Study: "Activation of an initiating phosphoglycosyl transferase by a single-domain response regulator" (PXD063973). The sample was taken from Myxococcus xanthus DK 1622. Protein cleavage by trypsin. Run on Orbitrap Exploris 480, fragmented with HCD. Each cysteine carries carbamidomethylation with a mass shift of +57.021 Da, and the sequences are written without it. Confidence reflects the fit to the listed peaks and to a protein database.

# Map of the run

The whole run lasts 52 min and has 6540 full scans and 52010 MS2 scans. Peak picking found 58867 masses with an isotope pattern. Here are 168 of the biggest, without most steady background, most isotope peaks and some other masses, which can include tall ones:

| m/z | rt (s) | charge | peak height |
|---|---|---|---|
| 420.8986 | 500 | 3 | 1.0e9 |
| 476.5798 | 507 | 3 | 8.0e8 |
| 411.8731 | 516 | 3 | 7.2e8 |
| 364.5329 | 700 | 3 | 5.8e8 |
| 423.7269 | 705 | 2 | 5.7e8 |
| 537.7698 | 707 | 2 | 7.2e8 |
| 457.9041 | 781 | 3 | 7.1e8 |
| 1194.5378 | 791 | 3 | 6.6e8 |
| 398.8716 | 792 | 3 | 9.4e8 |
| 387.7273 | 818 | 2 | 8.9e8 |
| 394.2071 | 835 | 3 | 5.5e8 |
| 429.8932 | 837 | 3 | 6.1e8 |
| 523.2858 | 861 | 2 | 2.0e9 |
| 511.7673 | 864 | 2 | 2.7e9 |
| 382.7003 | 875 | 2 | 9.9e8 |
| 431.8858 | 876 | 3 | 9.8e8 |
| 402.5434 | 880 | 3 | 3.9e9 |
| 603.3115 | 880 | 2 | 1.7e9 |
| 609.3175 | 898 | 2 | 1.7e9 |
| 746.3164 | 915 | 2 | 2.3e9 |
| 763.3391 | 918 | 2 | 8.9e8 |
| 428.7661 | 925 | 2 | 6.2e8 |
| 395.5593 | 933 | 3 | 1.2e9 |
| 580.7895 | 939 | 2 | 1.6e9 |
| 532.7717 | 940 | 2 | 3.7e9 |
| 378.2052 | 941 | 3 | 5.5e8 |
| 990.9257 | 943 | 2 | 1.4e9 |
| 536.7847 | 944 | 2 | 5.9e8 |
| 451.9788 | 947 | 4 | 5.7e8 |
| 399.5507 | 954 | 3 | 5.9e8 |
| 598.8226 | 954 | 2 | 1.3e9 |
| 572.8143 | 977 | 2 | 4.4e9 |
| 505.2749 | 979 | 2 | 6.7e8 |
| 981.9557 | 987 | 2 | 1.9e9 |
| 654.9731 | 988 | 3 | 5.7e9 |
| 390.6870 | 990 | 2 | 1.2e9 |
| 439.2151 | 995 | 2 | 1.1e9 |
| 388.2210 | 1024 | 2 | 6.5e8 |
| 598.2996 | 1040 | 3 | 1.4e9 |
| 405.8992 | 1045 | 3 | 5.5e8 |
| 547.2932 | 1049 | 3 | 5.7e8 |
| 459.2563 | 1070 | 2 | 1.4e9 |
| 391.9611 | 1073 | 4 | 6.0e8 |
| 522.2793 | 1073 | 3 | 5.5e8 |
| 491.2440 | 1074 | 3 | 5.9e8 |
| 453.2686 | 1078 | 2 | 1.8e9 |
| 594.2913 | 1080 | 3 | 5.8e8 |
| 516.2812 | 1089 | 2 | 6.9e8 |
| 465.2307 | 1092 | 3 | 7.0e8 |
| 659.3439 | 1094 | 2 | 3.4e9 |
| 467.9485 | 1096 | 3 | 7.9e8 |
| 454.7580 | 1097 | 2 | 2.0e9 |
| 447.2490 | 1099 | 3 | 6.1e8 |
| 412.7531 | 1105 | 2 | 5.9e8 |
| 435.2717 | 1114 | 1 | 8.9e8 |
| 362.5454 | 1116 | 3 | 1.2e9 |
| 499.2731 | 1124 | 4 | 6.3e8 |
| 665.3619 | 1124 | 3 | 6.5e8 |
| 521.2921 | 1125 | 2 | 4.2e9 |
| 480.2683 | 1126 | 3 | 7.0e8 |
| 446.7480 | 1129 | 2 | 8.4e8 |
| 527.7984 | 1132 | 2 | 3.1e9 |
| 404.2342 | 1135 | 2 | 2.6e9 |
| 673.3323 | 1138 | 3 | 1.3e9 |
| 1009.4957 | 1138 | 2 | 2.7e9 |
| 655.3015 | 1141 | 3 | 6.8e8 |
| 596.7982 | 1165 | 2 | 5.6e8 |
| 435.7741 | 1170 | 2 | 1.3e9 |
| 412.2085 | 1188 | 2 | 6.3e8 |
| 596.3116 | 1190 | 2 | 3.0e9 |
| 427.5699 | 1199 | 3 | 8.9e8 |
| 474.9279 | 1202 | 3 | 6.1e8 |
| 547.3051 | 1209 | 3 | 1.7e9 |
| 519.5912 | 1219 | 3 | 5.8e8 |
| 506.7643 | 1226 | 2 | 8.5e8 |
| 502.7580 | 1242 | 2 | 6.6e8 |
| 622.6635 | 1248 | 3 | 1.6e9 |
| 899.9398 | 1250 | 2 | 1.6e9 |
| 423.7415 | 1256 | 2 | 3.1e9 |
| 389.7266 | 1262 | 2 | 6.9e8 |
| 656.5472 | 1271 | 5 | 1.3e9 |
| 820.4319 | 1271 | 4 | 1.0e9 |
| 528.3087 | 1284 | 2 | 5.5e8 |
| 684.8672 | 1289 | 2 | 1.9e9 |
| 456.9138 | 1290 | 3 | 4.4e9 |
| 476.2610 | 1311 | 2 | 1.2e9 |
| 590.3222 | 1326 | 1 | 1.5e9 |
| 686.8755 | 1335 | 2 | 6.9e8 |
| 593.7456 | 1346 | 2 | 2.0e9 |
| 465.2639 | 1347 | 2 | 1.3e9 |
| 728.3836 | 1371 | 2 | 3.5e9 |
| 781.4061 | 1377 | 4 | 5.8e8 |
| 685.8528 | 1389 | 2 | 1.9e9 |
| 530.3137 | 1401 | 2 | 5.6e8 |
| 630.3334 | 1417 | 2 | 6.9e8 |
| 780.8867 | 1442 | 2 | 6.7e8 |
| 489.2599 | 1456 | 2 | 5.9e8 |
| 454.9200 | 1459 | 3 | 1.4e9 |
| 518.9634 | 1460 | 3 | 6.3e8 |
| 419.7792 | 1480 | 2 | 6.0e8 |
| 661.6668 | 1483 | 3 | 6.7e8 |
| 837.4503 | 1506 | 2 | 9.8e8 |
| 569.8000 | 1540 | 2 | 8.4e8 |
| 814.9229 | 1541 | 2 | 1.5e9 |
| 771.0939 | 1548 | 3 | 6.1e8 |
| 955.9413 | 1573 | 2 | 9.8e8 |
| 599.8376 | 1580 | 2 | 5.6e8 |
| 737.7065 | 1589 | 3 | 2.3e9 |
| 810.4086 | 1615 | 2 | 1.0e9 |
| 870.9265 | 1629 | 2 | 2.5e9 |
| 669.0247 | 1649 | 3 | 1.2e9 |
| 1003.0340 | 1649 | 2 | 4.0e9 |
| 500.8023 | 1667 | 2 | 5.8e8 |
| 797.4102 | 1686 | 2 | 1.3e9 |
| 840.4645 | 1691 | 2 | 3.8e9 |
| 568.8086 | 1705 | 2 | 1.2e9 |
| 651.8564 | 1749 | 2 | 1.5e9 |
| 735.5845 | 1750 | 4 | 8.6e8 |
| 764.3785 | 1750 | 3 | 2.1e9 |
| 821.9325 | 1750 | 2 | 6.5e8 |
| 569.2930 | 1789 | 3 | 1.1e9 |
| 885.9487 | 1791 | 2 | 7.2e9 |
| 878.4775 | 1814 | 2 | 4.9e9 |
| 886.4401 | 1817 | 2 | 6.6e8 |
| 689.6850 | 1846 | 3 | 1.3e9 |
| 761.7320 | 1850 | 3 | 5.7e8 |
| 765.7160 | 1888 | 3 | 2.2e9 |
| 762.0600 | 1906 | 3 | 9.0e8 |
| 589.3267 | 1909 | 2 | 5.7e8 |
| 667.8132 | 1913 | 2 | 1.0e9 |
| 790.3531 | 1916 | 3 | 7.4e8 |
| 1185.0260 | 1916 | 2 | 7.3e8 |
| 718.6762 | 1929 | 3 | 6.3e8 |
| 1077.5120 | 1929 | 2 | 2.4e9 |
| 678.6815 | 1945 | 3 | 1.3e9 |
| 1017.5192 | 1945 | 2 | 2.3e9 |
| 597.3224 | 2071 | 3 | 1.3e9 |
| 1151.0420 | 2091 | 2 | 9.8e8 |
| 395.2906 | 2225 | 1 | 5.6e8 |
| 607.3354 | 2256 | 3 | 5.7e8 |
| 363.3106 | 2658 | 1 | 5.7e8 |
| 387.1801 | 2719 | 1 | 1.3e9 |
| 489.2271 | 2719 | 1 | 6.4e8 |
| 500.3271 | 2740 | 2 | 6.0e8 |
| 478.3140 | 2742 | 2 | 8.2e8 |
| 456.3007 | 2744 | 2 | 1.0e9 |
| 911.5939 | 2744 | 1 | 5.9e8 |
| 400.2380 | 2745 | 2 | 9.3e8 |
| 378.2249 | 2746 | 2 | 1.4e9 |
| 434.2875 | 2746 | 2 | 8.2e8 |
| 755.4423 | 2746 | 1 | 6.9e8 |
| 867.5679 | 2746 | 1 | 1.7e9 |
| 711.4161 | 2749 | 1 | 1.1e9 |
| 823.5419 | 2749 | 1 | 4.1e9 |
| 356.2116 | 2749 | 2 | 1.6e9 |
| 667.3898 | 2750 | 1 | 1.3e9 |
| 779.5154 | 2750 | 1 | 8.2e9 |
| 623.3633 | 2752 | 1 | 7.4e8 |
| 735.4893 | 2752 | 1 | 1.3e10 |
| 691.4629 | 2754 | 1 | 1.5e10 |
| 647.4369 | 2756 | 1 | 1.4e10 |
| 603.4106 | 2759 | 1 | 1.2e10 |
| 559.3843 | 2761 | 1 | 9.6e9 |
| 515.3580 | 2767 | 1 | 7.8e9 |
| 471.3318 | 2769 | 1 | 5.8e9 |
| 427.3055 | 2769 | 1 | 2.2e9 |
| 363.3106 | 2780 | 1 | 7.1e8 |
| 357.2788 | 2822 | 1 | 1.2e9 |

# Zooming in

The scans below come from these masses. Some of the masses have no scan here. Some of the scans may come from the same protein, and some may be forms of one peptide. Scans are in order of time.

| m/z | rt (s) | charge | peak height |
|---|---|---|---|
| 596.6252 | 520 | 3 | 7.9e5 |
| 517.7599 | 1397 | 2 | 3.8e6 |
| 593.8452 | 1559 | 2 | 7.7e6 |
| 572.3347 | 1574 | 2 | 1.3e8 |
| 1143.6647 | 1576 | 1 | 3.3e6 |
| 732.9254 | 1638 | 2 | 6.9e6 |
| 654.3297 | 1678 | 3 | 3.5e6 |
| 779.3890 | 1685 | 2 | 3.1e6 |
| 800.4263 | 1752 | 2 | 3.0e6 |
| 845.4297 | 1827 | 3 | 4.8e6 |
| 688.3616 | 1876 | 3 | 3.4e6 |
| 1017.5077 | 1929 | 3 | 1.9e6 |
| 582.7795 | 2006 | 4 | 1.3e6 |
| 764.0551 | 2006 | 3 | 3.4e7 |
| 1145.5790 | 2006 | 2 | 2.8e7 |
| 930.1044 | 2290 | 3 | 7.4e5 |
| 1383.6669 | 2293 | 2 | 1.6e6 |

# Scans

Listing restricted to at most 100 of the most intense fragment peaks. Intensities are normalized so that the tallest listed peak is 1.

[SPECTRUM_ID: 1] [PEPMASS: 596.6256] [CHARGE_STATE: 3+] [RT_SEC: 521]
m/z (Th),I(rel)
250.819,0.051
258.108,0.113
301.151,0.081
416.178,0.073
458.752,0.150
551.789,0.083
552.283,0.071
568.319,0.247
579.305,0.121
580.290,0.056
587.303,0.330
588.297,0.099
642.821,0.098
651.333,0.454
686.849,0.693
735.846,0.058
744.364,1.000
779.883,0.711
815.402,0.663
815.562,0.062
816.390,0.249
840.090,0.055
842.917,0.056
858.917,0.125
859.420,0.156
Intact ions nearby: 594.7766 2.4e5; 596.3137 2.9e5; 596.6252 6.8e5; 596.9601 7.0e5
Assigned peaks:
m/z 458.752: y7^2
m/z 551.789: y9^2 +AD
m/z 587.303: y10^2 +A
m/z 651.333: y11^2 +Q
m/z 686.849: y12^2 +A
m/z 744.364: y13^2 +D
m/z 779.883: y14^2 +A
m/z 815.402: y15^2 +A
m/z 858.917: y16^2 +S
m/z 301.151: b4
m/z 416.178: b5 +D
m/z 642.821: y11-NH3^2
m/z 735.846: y13-NH3^2
m/z 258.108: int. EQ
m/z 859.420: y16^2 13C
Peptide call: ASAADAQAADREQTQVR, probability 0.99
Source protein: Serine/threonine kinase PKN13 (pkn13, Q1DGB7)

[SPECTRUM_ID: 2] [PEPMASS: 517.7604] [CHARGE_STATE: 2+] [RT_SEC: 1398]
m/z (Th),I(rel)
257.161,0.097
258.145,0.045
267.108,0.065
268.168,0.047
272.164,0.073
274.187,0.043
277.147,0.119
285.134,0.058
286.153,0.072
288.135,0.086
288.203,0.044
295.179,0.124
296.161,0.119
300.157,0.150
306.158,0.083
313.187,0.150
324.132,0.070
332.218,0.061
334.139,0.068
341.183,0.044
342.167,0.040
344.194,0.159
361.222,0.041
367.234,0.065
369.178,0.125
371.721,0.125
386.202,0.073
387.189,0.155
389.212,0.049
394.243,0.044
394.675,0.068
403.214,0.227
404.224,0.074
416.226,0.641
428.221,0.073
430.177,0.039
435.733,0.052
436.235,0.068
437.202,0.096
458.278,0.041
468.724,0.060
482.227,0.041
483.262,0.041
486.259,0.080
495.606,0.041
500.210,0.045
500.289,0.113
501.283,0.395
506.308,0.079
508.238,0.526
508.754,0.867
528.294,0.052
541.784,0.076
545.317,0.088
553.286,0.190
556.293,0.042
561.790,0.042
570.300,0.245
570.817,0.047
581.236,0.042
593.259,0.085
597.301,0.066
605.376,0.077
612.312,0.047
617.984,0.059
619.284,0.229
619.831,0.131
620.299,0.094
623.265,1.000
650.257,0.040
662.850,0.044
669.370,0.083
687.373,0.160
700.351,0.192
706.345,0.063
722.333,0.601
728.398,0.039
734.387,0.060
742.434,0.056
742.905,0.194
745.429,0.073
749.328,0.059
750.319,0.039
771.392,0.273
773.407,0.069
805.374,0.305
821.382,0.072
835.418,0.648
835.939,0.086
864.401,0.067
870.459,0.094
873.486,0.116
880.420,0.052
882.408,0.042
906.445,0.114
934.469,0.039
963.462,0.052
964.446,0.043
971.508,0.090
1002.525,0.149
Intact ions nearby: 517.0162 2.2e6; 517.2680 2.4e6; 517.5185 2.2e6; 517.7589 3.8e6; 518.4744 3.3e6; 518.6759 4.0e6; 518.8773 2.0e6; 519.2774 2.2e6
Assigned peaks:
m/z 306.158: y2 +MR
m/z 437.202: y3 +M
m/z 508.238: y4 +A
m/z 623.265: y5 +D
m/z 722.333: y6 +V
m/z 835.418: y7 +L
m/z 906.445: y8 +A
m/z 313.187: b3 +QAL
m/z 295.179: b3-H2O
m/z 296.161: b3-NH3
m/z 394.243: b4-H2O
m/z 508.754: p-H2O^2
Peptide call: QALVDAMMR, probability 0.99
Source protein: Acyltransferase domain protein (MXAN_6017, Q1CZM1)
Likely interfering peptide: TLEGHEQSVLTVAFHPSGR (4+), giving y4 416.226, y5 553.286, y6 700.351, y7 771.392, y8 870.459, y9 971.508

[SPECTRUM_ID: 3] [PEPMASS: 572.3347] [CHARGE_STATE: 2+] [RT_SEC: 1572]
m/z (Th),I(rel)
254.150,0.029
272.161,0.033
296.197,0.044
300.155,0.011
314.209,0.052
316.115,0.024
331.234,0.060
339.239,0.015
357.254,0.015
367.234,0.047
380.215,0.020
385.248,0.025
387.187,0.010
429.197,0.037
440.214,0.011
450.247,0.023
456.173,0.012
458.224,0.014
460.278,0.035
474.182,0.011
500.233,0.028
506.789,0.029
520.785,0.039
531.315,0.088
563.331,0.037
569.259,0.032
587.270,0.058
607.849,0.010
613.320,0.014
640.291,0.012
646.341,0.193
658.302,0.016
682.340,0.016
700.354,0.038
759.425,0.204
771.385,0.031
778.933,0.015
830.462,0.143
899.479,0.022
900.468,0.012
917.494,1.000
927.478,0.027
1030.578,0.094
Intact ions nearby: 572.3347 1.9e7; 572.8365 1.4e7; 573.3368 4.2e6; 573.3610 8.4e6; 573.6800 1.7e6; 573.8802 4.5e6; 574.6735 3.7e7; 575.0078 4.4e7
Assigned peaks:
m/z 331.234: y3 +LAK
m/z 460.278: y4 +E
m/z 531.315: y5 +A
m/z 646.341: y6 +D
m/z 759.425: y7 +I
m/z 380.215: y7^2
m/z 830.462: y8 +A
m/z 917.494: y9 +S
m/z 1030.578: y10 +L
m/z 314.209: b3 +LLS
m/z 385.248: b4 +A
m/z 899.479: y9-H2O
m/z 900.468: y9-NH3
m/z 450.247: y9-H2O^2
m/z 506.789: y10-H2O^2
m/z 296.197: b3-H2O
m/z 367.234: b4-H2O
m/z 563.331: p-H2O^2
m/z 254.150: int. LSA-H2O
m/z 272.161: int. LSA
m/z 300.155: int. AID
m/z 316.115: int. DAE
m/z 387.187: int. SAID
m/z 429.197: int. IDAE
Peptide call: LLSAIDAELAK, probability 0.99
Source protein: Glutathione peroxidase (MXAN_7090, Q1CWM0)

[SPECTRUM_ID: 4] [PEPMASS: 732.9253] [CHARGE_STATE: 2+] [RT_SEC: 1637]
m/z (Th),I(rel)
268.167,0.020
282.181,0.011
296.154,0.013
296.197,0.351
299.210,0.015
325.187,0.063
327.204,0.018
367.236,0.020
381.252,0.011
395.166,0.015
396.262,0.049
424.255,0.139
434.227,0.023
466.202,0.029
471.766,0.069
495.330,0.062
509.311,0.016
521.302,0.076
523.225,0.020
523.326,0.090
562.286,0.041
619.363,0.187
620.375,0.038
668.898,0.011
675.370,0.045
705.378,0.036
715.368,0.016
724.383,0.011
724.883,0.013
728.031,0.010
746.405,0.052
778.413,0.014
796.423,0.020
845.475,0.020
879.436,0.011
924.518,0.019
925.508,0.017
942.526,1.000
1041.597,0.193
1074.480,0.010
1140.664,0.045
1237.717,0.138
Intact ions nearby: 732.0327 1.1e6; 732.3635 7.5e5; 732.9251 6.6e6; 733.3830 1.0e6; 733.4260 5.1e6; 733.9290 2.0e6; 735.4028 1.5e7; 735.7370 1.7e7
Assigned peaks:
m/z 434.227: y4
m/z 562.286: y5 +Q
m/z 675.370: y6 +L
m/z 746.405: y7 +A
m/z 845.475: y8 +V
m/z 942.526: y9 +P
m/z 471.766: y9^2
m/z 1041.597: y10 +V
m/z 521.302: y10^2
m/z 1140.664: y11 +V
m/z 1237.717: y12 +P
m/z 619.363: y12^2
m/z 668.898: y13^2 +V
m/z 325.187: b4
m/z 424.255: b5 +V
m/z 523.326: b6 +V
m/z 620.375: b7 +P
m/z 924.518: y9-H2O
m/z 925.508: y9-NH3
m/z 396.262: a5
m/z 495.330: a6
m/z 268.167: int. PVA
m/z 296.197: int. VPV
m/z 367.236: int. VPVA
m/z 381.252: int. PVAL
m/z 509.311: int. PVALQ
Peptide call: AGVPVVPVALQGTEK, probability 0.99
Source protein: Acyltransferase domain protein (MXAN_6017, Q1CZM1)

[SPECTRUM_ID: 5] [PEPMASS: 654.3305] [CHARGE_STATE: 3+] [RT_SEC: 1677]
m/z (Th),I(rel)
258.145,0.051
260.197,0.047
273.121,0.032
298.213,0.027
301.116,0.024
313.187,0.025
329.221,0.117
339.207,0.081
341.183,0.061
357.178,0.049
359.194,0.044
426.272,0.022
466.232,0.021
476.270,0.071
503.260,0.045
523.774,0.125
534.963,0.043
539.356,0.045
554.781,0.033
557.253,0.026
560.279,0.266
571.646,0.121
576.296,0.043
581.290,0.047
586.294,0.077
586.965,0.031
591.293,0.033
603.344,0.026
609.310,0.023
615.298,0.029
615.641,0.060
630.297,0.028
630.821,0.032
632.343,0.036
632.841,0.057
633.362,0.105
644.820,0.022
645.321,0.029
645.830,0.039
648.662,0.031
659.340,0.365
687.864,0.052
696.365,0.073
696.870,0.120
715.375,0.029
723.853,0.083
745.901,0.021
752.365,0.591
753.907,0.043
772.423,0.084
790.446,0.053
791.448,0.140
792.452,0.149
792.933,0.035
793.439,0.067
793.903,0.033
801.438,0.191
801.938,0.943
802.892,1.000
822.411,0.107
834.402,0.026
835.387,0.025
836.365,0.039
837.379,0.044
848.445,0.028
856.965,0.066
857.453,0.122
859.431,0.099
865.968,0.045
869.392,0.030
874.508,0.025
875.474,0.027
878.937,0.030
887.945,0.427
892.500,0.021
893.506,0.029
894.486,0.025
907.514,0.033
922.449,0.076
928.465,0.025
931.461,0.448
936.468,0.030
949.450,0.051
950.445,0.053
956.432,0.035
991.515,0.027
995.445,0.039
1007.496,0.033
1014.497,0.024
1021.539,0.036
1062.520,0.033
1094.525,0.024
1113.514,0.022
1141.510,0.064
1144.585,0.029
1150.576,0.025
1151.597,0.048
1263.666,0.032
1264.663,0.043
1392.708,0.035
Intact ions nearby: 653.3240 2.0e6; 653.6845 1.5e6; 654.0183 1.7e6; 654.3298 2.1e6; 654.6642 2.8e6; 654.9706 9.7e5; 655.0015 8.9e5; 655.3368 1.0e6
Assigned peaks:
m/z 476.270: y4
m/z 591.293: y5 +D
m/z 523.774: y9^2
m/z 581.290: y10^2 +D
m/z 630.821: y11^2 +V
m/z 659.340: y12^2 +G
m/z 723.853: y13^2 +E
m/z 752.365: y14^2 +G
m/z 802.892: y15^2 +T
m/z 859.431: y16^2 +L
m/z 887.945: y17^2 +G
m/z 931.461: y18^2 +S
m/z 878.937: y17-H2O^2
m/z 922.449: y18-H2O^2
m/z 339.207: b4-H2O
m/z 648.662: p-NH3^3
m/z 258.145: int. SGL
m/z 359.194: int. SGLT
Peptide call: VSGLTGEGVDALRDDMLGR, probability 0.99
Source protein: tRNA modification GTPase MnmE (mnmE, Q1CVG4)
Likely interfering peptide: DLQPLQLEEGGRGFGTLK (3+), giving y2 260.197, b3 357.178, y9 892.500, y10 1021.539, y12 1263.666

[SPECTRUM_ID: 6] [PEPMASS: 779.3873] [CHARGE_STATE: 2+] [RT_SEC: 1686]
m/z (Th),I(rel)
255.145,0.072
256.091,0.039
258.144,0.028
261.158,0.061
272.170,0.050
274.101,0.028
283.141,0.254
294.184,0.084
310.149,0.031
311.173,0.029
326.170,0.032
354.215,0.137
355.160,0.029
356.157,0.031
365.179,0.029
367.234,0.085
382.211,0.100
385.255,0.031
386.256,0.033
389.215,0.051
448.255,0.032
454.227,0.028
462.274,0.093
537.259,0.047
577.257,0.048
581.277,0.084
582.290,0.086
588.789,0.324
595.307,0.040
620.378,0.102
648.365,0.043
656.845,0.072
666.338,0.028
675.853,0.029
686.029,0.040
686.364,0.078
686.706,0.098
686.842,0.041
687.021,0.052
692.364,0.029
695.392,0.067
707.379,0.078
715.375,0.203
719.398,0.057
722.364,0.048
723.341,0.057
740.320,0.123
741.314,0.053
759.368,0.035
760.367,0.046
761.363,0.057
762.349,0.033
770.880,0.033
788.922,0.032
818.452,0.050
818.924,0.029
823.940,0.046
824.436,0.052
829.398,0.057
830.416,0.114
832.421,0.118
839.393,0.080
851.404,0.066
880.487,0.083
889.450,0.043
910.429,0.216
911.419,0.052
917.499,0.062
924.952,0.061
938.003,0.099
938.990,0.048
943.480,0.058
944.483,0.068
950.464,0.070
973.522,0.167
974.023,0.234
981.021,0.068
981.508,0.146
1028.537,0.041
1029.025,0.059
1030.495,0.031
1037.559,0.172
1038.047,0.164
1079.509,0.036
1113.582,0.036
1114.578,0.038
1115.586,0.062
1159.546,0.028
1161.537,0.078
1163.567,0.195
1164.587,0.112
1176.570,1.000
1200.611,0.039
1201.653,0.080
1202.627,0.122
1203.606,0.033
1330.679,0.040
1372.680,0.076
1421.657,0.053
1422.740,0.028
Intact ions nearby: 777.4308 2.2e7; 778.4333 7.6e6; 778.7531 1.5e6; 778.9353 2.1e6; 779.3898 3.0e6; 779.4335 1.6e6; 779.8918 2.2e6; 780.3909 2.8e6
Assigned peaks:
m/z 537.259: y4
m/z 723.341: y5 +W
m/z 851.404: y6 +Q
m/z 950.464: y7 +V
m/z 1079.509: y8 +E
m/z 1176.570: y9 +P
m/z 588.789: y9^2
m/z 1372.680: y11 +PV
m/z 686.842: y11^2
m/z 283.141: b3 +ANP
m/z 382.211: b4 +V
m/z 707.379: b7 +PEV
m/z 258.144: y2-H2O
m/z 1159.546: y9-NH3
m/z 365.179: b4-NH3
m/z 255.145: a3
m/z 354.215: a4
m/z 770.880: p-NH3^2
m/z 311.173: int. NPV
m/z 326.170: int. VPE
m/z 454.227: int. PEVQ
Peptide call: ANPVPEVQWNFEK, probability 0.99
Source protein: Glutathione peroxidase (MXAN_7090, Q1CWM0)

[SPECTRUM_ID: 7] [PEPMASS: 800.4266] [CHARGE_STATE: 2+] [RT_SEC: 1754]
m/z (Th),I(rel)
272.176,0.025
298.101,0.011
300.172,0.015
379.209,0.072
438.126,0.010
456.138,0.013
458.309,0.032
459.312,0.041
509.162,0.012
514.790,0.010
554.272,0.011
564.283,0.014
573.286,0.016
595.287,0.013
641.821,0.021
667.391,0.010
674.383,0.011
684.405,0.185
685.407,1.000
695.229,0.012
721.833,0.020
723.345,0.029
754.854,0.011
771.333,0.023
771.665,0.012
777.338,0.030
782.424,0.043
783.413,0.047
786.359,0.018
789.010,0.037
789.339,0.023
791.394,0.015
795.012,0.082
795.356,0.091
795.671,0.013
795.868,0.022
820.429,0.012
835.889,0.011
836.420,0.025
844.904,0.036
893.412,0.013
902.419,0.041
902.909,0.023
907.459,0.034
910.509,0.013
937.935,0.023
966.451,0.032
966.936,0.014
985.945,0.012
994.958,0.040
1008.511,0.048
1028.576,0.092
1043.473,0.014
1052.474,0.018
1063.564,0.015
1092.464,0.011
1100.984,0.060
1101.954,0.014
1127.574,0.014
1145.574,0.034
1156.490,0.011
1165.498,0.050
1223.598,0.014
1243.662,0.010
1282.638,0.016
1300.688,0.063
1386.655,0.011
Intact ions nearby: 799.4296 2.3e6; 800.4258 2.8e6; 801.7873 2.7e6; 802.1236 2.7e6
Assigned peaks:
m/z 674.383: y6
m/z 1028.576: y10
m/z 514.790: y10^2
m/z 1243.662: y13 +GGT
m/z 1300.688: y14 +G
m/z 300.172: b2 +LW
m/z 554.272: b6-H2O
m/z 272.176: a2
Peptide call: LWGGGTPSAVALVSER, probability 0.90
Source protein: tRNA modification GTPase MnmE (mnmE, Q1CVG4)

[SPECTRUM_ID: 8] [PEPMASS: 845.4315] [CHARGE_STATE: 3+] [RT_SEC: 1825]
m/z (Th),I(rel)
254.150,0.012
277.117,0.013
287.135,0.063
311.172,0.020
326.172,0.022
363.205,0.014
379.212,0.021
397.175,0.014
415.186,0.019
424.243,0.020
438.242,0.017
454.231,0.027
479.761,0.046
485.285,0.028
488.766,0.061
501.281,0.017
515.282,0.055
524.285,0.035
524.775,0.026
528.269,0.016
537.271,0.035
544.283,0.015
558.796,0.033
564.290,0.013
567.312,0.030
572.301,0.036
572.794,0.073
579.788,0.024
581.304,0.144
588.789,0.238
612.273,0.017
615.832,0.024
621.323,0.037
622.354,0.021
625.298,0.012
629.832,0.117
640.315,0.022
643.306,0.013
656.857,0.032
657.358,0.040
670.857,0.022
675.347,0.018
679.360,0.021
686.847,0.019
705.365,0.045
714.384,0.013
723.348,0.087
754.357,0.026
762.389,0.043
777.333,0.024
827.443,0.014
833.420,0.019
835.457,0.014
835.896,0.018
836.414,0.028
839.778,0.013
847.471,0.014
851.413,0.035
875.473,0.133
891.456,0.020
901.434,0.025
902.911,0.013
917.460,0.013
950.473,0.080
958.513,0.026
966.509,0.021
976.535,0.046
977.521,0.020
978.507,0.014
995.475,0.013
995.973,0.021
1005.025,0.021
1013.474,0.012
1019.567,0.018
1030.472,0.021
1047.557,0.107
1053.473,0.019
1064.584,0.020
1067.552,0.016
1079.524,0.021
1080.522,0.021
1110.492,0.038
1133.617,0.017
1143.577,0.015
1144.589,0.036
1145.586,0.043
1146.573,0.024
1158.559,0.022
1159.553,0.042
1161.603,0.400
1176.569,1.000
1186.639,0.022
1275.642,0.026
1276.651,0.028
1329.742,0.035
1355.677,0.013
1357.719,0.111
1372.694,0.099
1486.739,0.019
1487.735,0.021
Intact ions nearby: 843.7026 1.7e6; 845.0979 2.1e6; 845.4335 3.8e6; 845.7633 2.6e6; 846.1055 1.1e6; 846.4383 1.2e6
Assigned peaks:
m/z 537.271: y4
m/z 723.348: y5 +W
m/z 851.413: y6 +Q
m/z 950.473: y7 +V
m/z 1079.524: y8 +E
m/z 1176.569: y9 +P
m/z 588.789: y9^2
m/z 1275.642: y10 +V
m/z 1372.694: y11 +P
m/z 686.847: y11^2
m/z 1486.739: y12 +N
m/z 1145.586: y20^2
m/z 485.285: b4
m/z 705.365: b6 +GY
m/z 762.389: b7 +G
m/z 875.473: b8 +I
m/z 438.242: b8^2
m/z 976.535: b9 +T
m/z 488.766: b9^2
m/z 1047.557: b10 +A
m/z 524.285: b10^2
m/z 1161.603: b11 +N
m/z 581.304: b11^2
m/z 629.832: b12^2 +P
m/z 1357.719: b13 +V
m/z 679.360: b13^2
m/z 1158.559: y9-H2O
m/z 1159.553: y9-NH3
m/z 579.788: y9-H2O^2
m/z 1355.677: y11-NH3
m/z 1080.522: y19-NH3^2
m/z 958.513: b9-H2O
m/z 479.761: b9-H2O^2
m/z 515.282: b10-H2O^2
m/z 1143.577: b11-H2O
m/z 1144.589: b11-NH3
m/z 572.301: b11-H2O^2
m/z 572.794: b11-NH3^2
m/z 621.323: b12-NH3^2
m/z 670.857: b13-NH3^2
m/z 1019.567: a10
m/z 277.117: int. FE
m/z 287.135: int. TAN
m/z 311.172: int. NPV
m/z 326.172: int. VPE
m/z 454.231: int. PEVQ
m/z 640.315: int. PEVQW
m/z 754.357: int. PEVQWN
m/z 1276.651: y10 13C
m/z 1487.735: y12 13C
Peptide call: SRLQGYGITANPVPEVQWNFEK with an M+1 precursor, probability 0.99
Source protein: Glutathione peroxidase (MXAN_7090, Q1CWM0)

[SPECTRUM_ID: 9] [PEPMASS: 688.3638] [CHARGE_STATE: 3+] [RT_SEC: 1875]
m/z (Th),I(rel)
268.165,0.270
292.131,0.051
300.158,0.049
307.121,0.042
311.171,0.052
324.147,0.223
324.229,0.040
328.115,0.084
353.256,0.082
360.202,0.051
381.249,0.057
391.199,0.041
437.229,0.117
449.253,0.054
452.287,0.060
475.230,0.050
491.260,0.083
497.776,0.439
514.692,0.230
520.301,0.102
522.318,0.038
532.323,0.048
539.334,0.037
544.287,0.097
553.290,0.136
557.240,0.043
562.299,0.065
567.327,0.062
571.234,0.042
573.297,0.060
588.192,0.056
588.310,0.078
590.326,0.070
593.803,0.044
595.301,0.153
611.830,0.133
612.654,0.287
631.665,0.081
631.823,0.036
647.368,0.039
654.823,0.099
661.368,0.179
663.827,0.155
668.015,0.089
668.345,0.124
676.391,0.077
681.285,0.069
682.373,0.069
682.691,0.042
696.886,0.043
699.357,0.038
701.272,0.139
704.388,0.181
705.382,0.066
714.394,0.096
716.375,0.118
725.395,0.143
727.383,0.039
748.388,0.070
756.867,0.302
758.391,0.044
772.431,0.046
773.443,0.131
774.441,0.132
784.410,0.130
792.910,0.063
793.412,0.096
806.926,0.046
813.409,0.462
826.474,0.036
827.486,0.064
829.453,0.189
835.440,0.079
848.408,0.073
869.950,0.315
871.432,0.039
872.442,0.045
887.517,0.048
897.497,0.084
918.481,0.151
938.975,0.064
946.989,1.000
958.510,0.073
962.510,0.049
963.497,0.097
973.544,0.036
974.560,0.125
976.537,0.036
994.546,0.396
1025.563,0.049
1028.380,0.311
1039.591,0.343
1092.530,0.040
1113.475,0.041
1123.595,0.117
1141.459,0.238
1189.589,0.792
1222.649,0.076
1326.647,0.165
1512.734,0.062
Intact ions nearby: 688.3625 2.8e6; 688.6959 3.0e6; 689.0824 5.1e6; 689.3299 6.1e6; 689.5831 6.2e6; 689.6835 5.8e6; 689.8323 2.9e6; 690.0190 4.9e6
Assigned peaks:
m/z 532.323: y4
m/z 661.368: y5 +E
m/z 748.388: y6 +S
m/z 835.440: y7 +S
m/z 963.497: y8 +Q
m/z 1092.530: y9 +E
m/z 1189.589: y10 +P
m/z 595.301: y10^2
m/z 1326.647: y11 +H
m/z 663.827: y11^2
m/z 1512.734: y12 +W
m/z 756.867: y12^2
m/z 813.409: y13^2 +I
m/z 869.950: y14^2 +L
m/z 918.481: y15^2 +P
m/z 612.654: y15^3
m/z 946.989: y16^2 +G
m/z 631.665: y16^3
m/z 654.823: y11-H2O^2
m/z 682.691: p-NH3^3
m/z 268.165: int. GPL
m/z 324.229: int. PLI
m/z 381.249: int. GPLI
m/z 437.229: int. IWH
m/z 647.368: int. PLIWH
Peptide call: AVGPLIWHPEQSSELMLR, probability 0.99
Source protein: Serine/threonine kinase PKN13 (pkn13, Q1DGB7)
Likely interfering peptide: M(ox)MGHDLPDDLYGAVVEPLGHVSAASR (4+), giving y5 491.260, b5 588.192, y6 590.326, b6 701.272, y7 727.383, y8 784.410, y10 994.546, b9 1028.380, b10 1141.459, y12 1222.649

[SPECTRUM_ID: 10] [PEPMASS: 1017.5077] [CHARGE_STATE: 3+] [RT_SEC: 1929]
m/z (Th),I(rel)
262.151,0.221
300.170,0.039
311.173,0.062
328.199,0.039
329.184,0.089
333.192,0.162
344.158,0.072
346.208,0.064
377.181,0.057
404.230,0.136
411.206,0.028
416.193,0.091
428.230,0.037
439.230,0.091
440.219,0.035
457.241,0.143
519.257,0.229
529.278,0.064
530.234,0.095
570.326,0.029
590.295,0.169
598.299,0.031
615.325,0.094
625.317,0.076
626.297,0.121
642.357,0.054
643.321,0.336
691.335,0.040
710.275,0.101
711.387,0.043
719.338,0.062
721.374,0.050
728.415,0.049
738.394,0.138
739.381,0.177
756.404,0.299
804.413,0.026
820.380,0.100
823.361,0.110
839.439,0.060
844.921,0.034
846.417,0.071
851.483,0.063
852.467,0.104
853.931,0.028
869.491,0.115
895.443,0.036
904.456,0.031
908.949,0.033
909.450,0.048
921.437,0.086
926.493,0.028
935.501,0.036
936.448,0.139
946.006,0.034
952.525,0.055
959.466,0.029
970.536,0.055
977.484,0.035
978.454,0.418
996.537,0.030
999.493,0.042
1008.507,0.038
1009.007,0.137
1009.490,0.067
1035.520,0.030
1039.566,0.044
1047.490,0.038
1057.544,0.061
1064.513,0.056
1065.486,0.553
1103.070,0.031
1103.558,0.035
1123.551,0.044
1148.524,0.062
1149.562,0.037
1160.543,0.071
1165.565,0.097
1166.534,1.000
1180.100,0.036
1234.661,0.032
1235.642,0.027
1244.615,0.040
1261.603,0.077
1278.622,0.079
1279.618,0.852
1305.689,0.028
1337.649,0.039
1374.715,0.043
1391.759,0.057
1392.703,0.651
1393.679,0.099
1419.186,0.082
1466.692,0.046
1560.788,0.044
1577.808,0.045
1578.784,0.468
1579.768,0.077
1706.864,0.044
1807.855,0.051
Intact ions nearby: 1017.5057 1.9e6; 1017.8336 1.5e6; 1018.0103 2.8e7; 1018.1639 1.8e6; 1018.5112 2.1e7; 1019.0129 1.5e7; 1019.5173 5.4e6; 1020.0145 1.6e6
Assigned peaks: no ion series assigned
Peptide call: unknown
Part of the spectrum fits: INTQWLLTSGTTEANAWK (2+), giving b3 329.184, y2 333.192, y3 404.230, b4 457.241, b5 643.321, b6 756.404, b7 869.491, b8 970.536

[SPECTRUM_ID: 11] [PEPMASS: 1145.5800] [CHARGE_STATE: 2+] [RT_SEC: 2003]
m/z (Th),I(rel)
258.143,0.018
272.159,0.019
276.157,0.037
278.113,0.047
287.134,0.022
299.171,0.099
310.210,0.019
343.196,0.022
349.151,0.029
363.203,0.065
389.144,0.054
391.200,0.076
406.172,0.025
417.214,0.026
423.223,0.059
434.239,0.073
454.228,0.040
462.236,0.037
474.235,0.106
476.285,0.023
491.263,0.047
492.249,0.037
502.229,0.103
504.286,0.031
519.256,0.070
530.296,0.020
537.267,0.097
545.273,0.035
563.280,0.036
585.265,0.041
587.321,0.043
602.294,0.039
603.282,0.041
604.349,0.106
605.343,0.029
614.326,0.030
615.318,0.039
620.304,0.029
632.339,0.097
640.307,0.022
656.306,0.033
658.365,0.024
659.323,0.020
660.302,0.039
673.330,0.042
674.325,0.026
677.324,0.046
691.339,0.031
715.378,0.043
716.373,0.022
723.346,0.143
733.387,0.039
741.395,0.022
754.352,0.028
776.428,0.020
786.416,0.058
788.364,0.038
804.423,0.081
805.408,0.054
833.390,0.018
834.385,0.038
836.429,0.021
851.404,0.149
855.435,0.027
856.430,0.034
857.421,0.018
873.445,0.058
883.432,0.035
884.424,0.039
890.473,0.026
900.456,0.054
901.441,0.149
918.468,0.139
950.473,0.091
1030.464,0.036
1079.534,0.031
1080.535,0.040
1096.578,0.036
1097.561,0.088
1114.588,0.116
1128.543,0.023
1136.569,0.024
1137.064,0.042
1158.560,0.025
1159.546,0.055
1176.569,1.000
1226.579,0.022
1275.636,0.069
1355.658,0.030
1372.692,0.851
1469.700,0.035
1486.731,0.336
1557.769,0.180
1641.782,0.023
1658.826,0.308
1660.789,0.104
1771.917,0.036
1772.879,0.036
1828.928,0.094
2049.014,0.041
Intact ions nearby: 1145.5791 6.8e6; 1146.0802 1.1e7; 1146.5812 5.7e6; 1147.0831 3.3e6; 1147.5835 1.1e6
Compared with scan 6, this peptide measures about 732.39 Da heavier. Shared peaks include scan 6's y4, y5, y6, y7, y9 and y11. Moved by the same mass: scan 6's b4 to 1114.588 (b11 here).
Assigned peaks:
m/z 276.157: y2 +EK
m/z 423.223: y3 +F
m/z 537.267: y4 +N
m/z 723.346: y5 +W
m/z 851.404: y6 +Q
m/z 950.473: y7 +V
m/z 1176.569: y9 +PE
m/z 1275.636: y10 +V
m/z 1372.692: y11 +P
m/z 1486.731: y12 +N
m/z 1557.769: y13 +A
m/z 1658.826: y14 +T
m/z 1771.917: y15 +I
m/z 1828.928: y16 +G
m/z 2049.014: y18 +GY
m/z 299.171: b3 +LQG
m/z 462.236: b4 +Y
m/z 519.256: b5 +G
m/z 632.339: b6 +I
m/z 733.387: b7 +T
m/z 804.423: b8 +A
m/z 918.468: b9 +N
m/z 1114.588: b11 +PV
m/z 258.143: y2-H2O
m/z 833.390: y6-H2O
m/z 834.385: y6-NH3
m/z 1158.560: y9-H2O
m/z 1159.546: y9-NH3
m/z 1355.658: y11-NH3
m/z 1469.700: y12-NH3
m/z 1641.782: y14-NH3
m/z 502.229: b5-NH3
m/z 614.326: b6-H2O
m/z 615.318: b6-NH3
m/z 715.378: b7-H2O
m/z 786.416: b8-H2O
m/z 900.456: b9-H2O
m/z 901.441: b9-NH3
m/z 1096.578: b11-H2O
m/z 1097.561: b11-NH3
m/z 434.239: a4
m/z 491.263: a5
m/z 604.349: a6
m/z 776.428: a8
m/z 890.473: a9
m/z 1136.569: p-H2O^2
m/z 1137.064: p-NH3^2
m/z 272.159: int. GIT
m/z 278.113: int. GYG
m/z 287.134: int. TAN
m/z 343.196: int. GITA
m/z 349.151: int. QGY
m/z 391.200: int. GYGI
m/z 406.172: int. QGYG
m/z 454.228: int. PEVQ
m/z 640.307: int. PEVQW
m/z 754.352: int. PEVQWN
Peptide call: LQGYGITANPVPEVQWNFEK, probability 0.99
Source protein: Glutathione peroxidase (MXAN_7090, Q1CWM0)

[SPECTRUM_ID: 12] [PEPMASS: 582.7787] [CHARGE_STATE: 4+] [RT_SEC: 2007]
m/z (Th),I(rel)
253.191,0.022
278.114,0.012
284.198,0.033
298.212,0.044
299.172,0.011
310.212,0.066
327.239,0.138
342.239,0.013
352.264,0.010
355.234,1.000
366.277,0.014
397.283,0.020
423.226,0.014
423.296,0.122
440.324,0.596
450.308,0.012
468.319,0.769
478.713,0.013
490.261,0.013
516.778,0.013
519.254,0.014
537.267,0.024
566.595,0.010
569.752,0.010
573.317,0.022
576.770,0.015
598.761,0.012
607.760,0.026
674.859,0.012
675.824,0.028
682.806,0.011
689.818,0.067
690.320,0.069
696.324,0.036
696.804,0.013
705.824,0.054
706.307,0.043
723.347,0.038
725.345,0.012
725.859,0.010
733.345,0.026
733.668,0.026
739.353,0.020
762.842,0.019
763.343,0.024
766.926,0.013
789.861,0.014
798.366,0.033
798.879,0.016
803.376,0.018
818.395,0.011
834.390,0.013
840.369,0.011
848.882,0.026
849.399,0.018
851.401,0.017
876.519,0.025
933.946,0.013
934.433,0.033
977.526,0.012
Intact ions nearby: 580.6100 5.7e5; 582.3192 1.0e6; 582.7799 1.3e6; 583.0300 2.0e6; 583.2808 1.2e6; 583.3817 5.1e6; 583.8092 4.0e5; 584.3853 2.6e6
Assigned peaks:
m/z 423.226: y3 +FEK
m/z 537.267: y4 +N
m/z 723.347: y5 +W
m/z 851.401: y6 +Q
m/z 607.760: y9^2 +PE(ca)V
m/z 705.824: y11^2 +PV
m/z 762.842: y12^2 +N
m/z 798.366: y13^2 +A
m/z 848.882: y14^2 +T
m/z 933.946: y16^2 +GI
m/z 299.172: b3 +LQG
m/z 519.254: b5 +YG
m/z 706.307: y5-NH3
m/z 834.390: y6-NH3
m/z 598.761: y9-H2O^2
m/z 696.804: y11-H2O^2
m/z 789.861: y13-NH3^2
m/z 840.369: y14-NH3^2
m/z 763.343: y12^2 13C
Peptide call: LQGYGITANPVPEVQWNFEK plus a calcium ion in place of two protons (+37.947 Da), site not determined, probability 0.40
Source protein: Glutathione peroxidase (MXAN_7090, Q1CWM0), if the peptide is right

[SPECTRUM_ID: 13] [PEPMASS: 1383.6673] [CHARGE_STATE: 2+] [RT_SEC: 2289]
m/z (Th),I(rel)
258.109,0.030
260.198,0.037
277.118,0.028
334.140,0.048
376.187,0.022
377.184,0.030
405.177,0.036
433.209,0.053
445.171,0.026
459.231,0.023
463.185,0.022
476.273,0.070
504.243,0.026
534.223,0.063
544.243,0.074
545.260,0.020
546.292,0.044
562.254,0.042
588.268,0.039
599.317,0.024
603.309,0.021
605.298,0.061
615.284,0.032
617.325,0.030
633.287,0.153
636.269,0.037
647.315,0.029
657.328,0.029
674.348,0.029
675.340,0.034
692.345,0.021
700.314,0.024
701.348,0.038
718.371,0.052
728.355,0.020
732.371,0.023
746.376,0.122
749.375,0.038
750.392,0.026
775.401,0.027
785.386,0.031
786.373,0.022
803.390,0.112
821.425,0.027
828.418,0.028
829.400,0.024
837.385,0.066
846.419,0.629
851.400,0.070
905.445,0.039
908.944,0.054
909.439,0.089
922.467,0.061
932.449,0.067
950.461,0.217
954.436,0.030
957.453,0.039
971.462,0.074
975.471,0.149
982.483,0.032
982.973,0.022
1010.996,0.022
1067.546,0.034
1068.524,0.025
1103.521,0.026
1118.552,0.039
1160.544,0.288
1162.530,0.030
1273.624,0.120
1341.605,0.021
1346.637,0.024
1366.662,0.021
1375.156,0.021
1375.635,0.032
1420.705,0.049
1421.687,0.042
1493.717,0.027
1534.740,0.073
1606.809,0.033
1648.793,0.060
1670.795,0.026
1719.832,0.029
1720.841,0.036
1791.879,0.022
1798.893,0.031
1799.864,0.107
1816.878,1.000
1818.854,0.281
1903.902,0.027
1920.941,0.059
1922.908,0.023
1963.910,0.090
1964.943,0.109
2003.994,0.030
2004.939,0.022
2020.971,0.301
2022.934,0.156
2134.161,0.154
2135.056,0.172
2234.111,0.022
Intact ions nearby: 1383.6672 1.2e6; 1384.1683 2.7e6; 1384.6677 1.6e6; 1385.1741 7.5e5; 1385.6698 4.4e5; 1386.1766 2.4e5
Assigned peaks:
m/z 260.198: y2 +IK
m/z 476.273: y4 +SE
m/z 692.345: y6 +SE
m/z 749.375: y7 +G
m/z 846.419: y8 +P
m/z 975.471: y9 +E
m/z 1103.521: y10 +Q
m/z 1160.544: y11 +G
m/z 1273.624: y12 +L
m/z 1420.705: y13 +F
m/z 1534.740: y14 +N
m/z 1648.793: y15 +N
m/z 1719.832: y16 +A
m/z 1816.878: y17 +P
m/z 908.944: y17^2
m/z 1963.910: y18 +F
m/z 982.483: y18^2
m/z 2020.971: y19 +G
m/z 1010.996: y19^2
m/z 1067.546: y20^2 +L
m/z 258.109: b3 +AEG
m/z 405.177: b4 +F
m/z 534.223: b5 +E
m/z 633.287: b6 +V
m/z 746.376: b7 +L
m/z 803.390: b8 +G
m/z 950.461: b9 +F
m/z 1118.552: b11 +PA
m/z 1346.637: b13 +NN
m/z 1493.717: b14 +F
m/z 1606.809: b15 +L
m/z 1791.879: b17 +GQ
m/z 1920.941: b18 +E
m/z 674.348: y6-H2O
m/z 828.418: y8-H2O
m/z 829.400: y8-NH3
m/z 957.453: y9-H2O
m/z 851.400: y16-H2O^2
m/z 1798.893: y17-H2O
m/z 1799.864: y17-NH3
m/z 615.284: b6-H2O
m/z 728.355: b7-H2O
m/z 785.386: b8-H2O
m/z 932.449: b9-H2O
m/z 1903.902: b18-NH3
m/z 377.184: a4
m/z 605.298: a6
m/z 775.401: a8
m/z 922.467: a9
m/z 1375.156: p-NH3^2
m/z 277.118: int. FE
m/z 334.140: int. EGF
m/z 376.187: int. FEV
m/z 433.209: int. GFEV
m/z 463.185: int. EGFE
m/z 909.439: y17^2 13C
m/z 1720.841: y16 13C
Peptide call: AEGFEVLGFPANNFLGQEPGSESEIK, probability 0.99
Source protein: Glutathione peroxidase (MXAN_7090, Q1CWM0)

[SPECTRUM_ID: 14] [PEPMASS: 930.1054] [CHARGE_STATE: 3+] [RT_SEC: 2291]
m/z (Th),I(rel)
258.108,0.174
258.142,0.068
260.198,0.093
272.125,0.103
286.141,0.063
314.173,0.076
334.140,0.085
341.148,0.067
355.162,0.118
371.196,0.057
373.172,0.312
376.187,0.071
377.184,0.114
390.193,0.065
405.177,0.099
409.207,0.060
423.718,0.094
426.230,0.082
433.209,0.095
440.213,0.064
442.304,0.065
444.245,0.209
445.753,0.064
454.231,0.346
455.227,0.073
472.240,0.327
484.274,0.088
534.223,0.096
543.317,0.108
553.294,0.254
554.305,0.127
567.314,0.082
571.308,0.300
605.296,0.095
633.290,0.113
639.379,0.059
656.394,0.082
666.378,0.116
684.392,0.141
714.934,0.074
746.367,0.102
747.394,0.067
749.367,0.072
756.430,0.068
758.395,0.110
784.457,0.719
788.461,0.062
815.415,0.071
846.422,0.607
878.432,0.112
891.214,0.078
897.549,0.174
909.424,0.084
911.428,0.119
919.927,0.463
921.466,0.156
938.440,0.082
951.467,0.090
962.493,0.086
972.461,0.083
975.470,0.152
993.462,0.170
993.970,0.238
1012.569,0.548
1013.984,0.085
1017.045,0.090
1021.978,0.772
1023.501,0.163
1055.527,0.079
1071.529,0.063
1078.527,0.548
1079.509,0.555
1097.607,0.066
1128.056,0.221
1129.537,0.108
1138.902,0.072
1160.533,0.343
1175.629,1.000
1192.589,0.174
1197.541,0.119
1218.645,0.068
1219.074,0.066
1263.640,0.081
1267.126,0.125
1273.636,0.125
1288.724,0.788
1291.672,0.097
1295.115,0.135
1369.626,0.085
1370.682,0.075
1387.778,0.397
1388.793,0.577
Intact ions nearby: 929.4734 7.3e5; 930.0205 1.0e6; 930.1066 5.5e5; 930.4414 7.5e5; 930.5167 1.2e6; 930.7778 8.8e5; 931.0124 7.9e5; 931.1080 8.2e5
Assigned peaks: no ion series assigned
Peptide call: unidentified

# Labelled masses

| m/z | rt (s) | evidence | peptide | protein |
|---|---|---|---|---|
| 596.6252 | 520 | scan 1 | ASAADAQAADREQTQVR | pkn13 |
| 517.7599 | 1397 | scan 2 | QALVDAMMR | Acyltransferase domain protein (Q1CZM1) |
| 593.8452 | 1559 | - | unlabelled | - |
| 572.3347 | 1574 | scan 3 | LLSAIDAELAK | Glutathione peroxidase (Q1CWM0) |
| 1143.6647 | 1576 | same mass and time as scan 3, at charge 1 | LLSAIDAELAK | Glutathione peroxidase (Q1CWM0) |
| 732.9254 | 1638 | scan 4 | AGVPVVPVALQGTEK | Acyltransferase domain protein (Q1CZM1) |
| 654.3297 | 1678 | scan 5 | VSGLTGEGVDALRDDMLGR | mnmE |
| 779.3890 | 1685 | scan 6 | ANPVPEVQWNFEK | Glutathione peroxidase (Q1CWM0) |
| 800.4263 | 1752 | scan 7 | LWGGGTPSAVALVSER | mnmE |
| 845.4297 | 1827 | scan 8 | SRLQGYGITANPVPEVQWNFEK with an M+1 precursor | Glutathione peroxidase (Q1CWM0) |
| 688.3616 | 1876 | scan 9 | AVGPLIWHPEQSSELMLR | pkn13 |
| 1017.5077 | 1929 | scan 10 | unlabelled | - |
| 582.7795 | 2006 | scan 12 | LQGYGITANPVPEVQWNFEK plus a calcium ion in place of two protons (+37.947 Da), site not determined (only a guess) | Glutathione peroxidase (Q1CWM0), if the peptide is right |
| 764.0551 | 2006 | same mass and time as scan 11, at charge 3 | LQGYGITANPVPEVQWNFEK | Glutathione peroxidase (Q1CWM0) |
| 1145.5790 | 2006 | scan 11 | LQGYGITANPVPEVQWNFEK | Glutathione peroxidase (Q1CWM0) |
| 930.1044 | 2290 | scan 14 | unlabelled | - |
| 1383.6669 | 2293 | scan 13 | AEGFEVLGFPANNFLGQEPGSESEIK | Glutathione peroxidase (Q1CWM0) |

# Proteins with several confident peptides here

- Scans 1 and 9: 2 peptides of Serine/threonine kinase PKN13 (pkn13, Q1DGB7). These scans cover residues 292-309 and 481-497 of its 935 residues.
- Scans 2 and 4: 2 peptides of Acyltransferase domain protein (MXAN_6017, Q1CZM1). These scans cover residues 149-163 and 207-215 of its 250 residues.
- Scans 3, 6, 8, 11 and 13: 5 peptides of Glutathione peroxidase (MXAN_7090, Q1CWM0). These scans cover residues 55-80, 126-147 and 171-181 of its 183 residues. Scan 12 may belong here too.
- Scans 5 and 7: 2 peptides of tRNA modification GTPase MnmE (mnmE, Q1CVG4). These scans cover residues 346-380 of its 442 residues.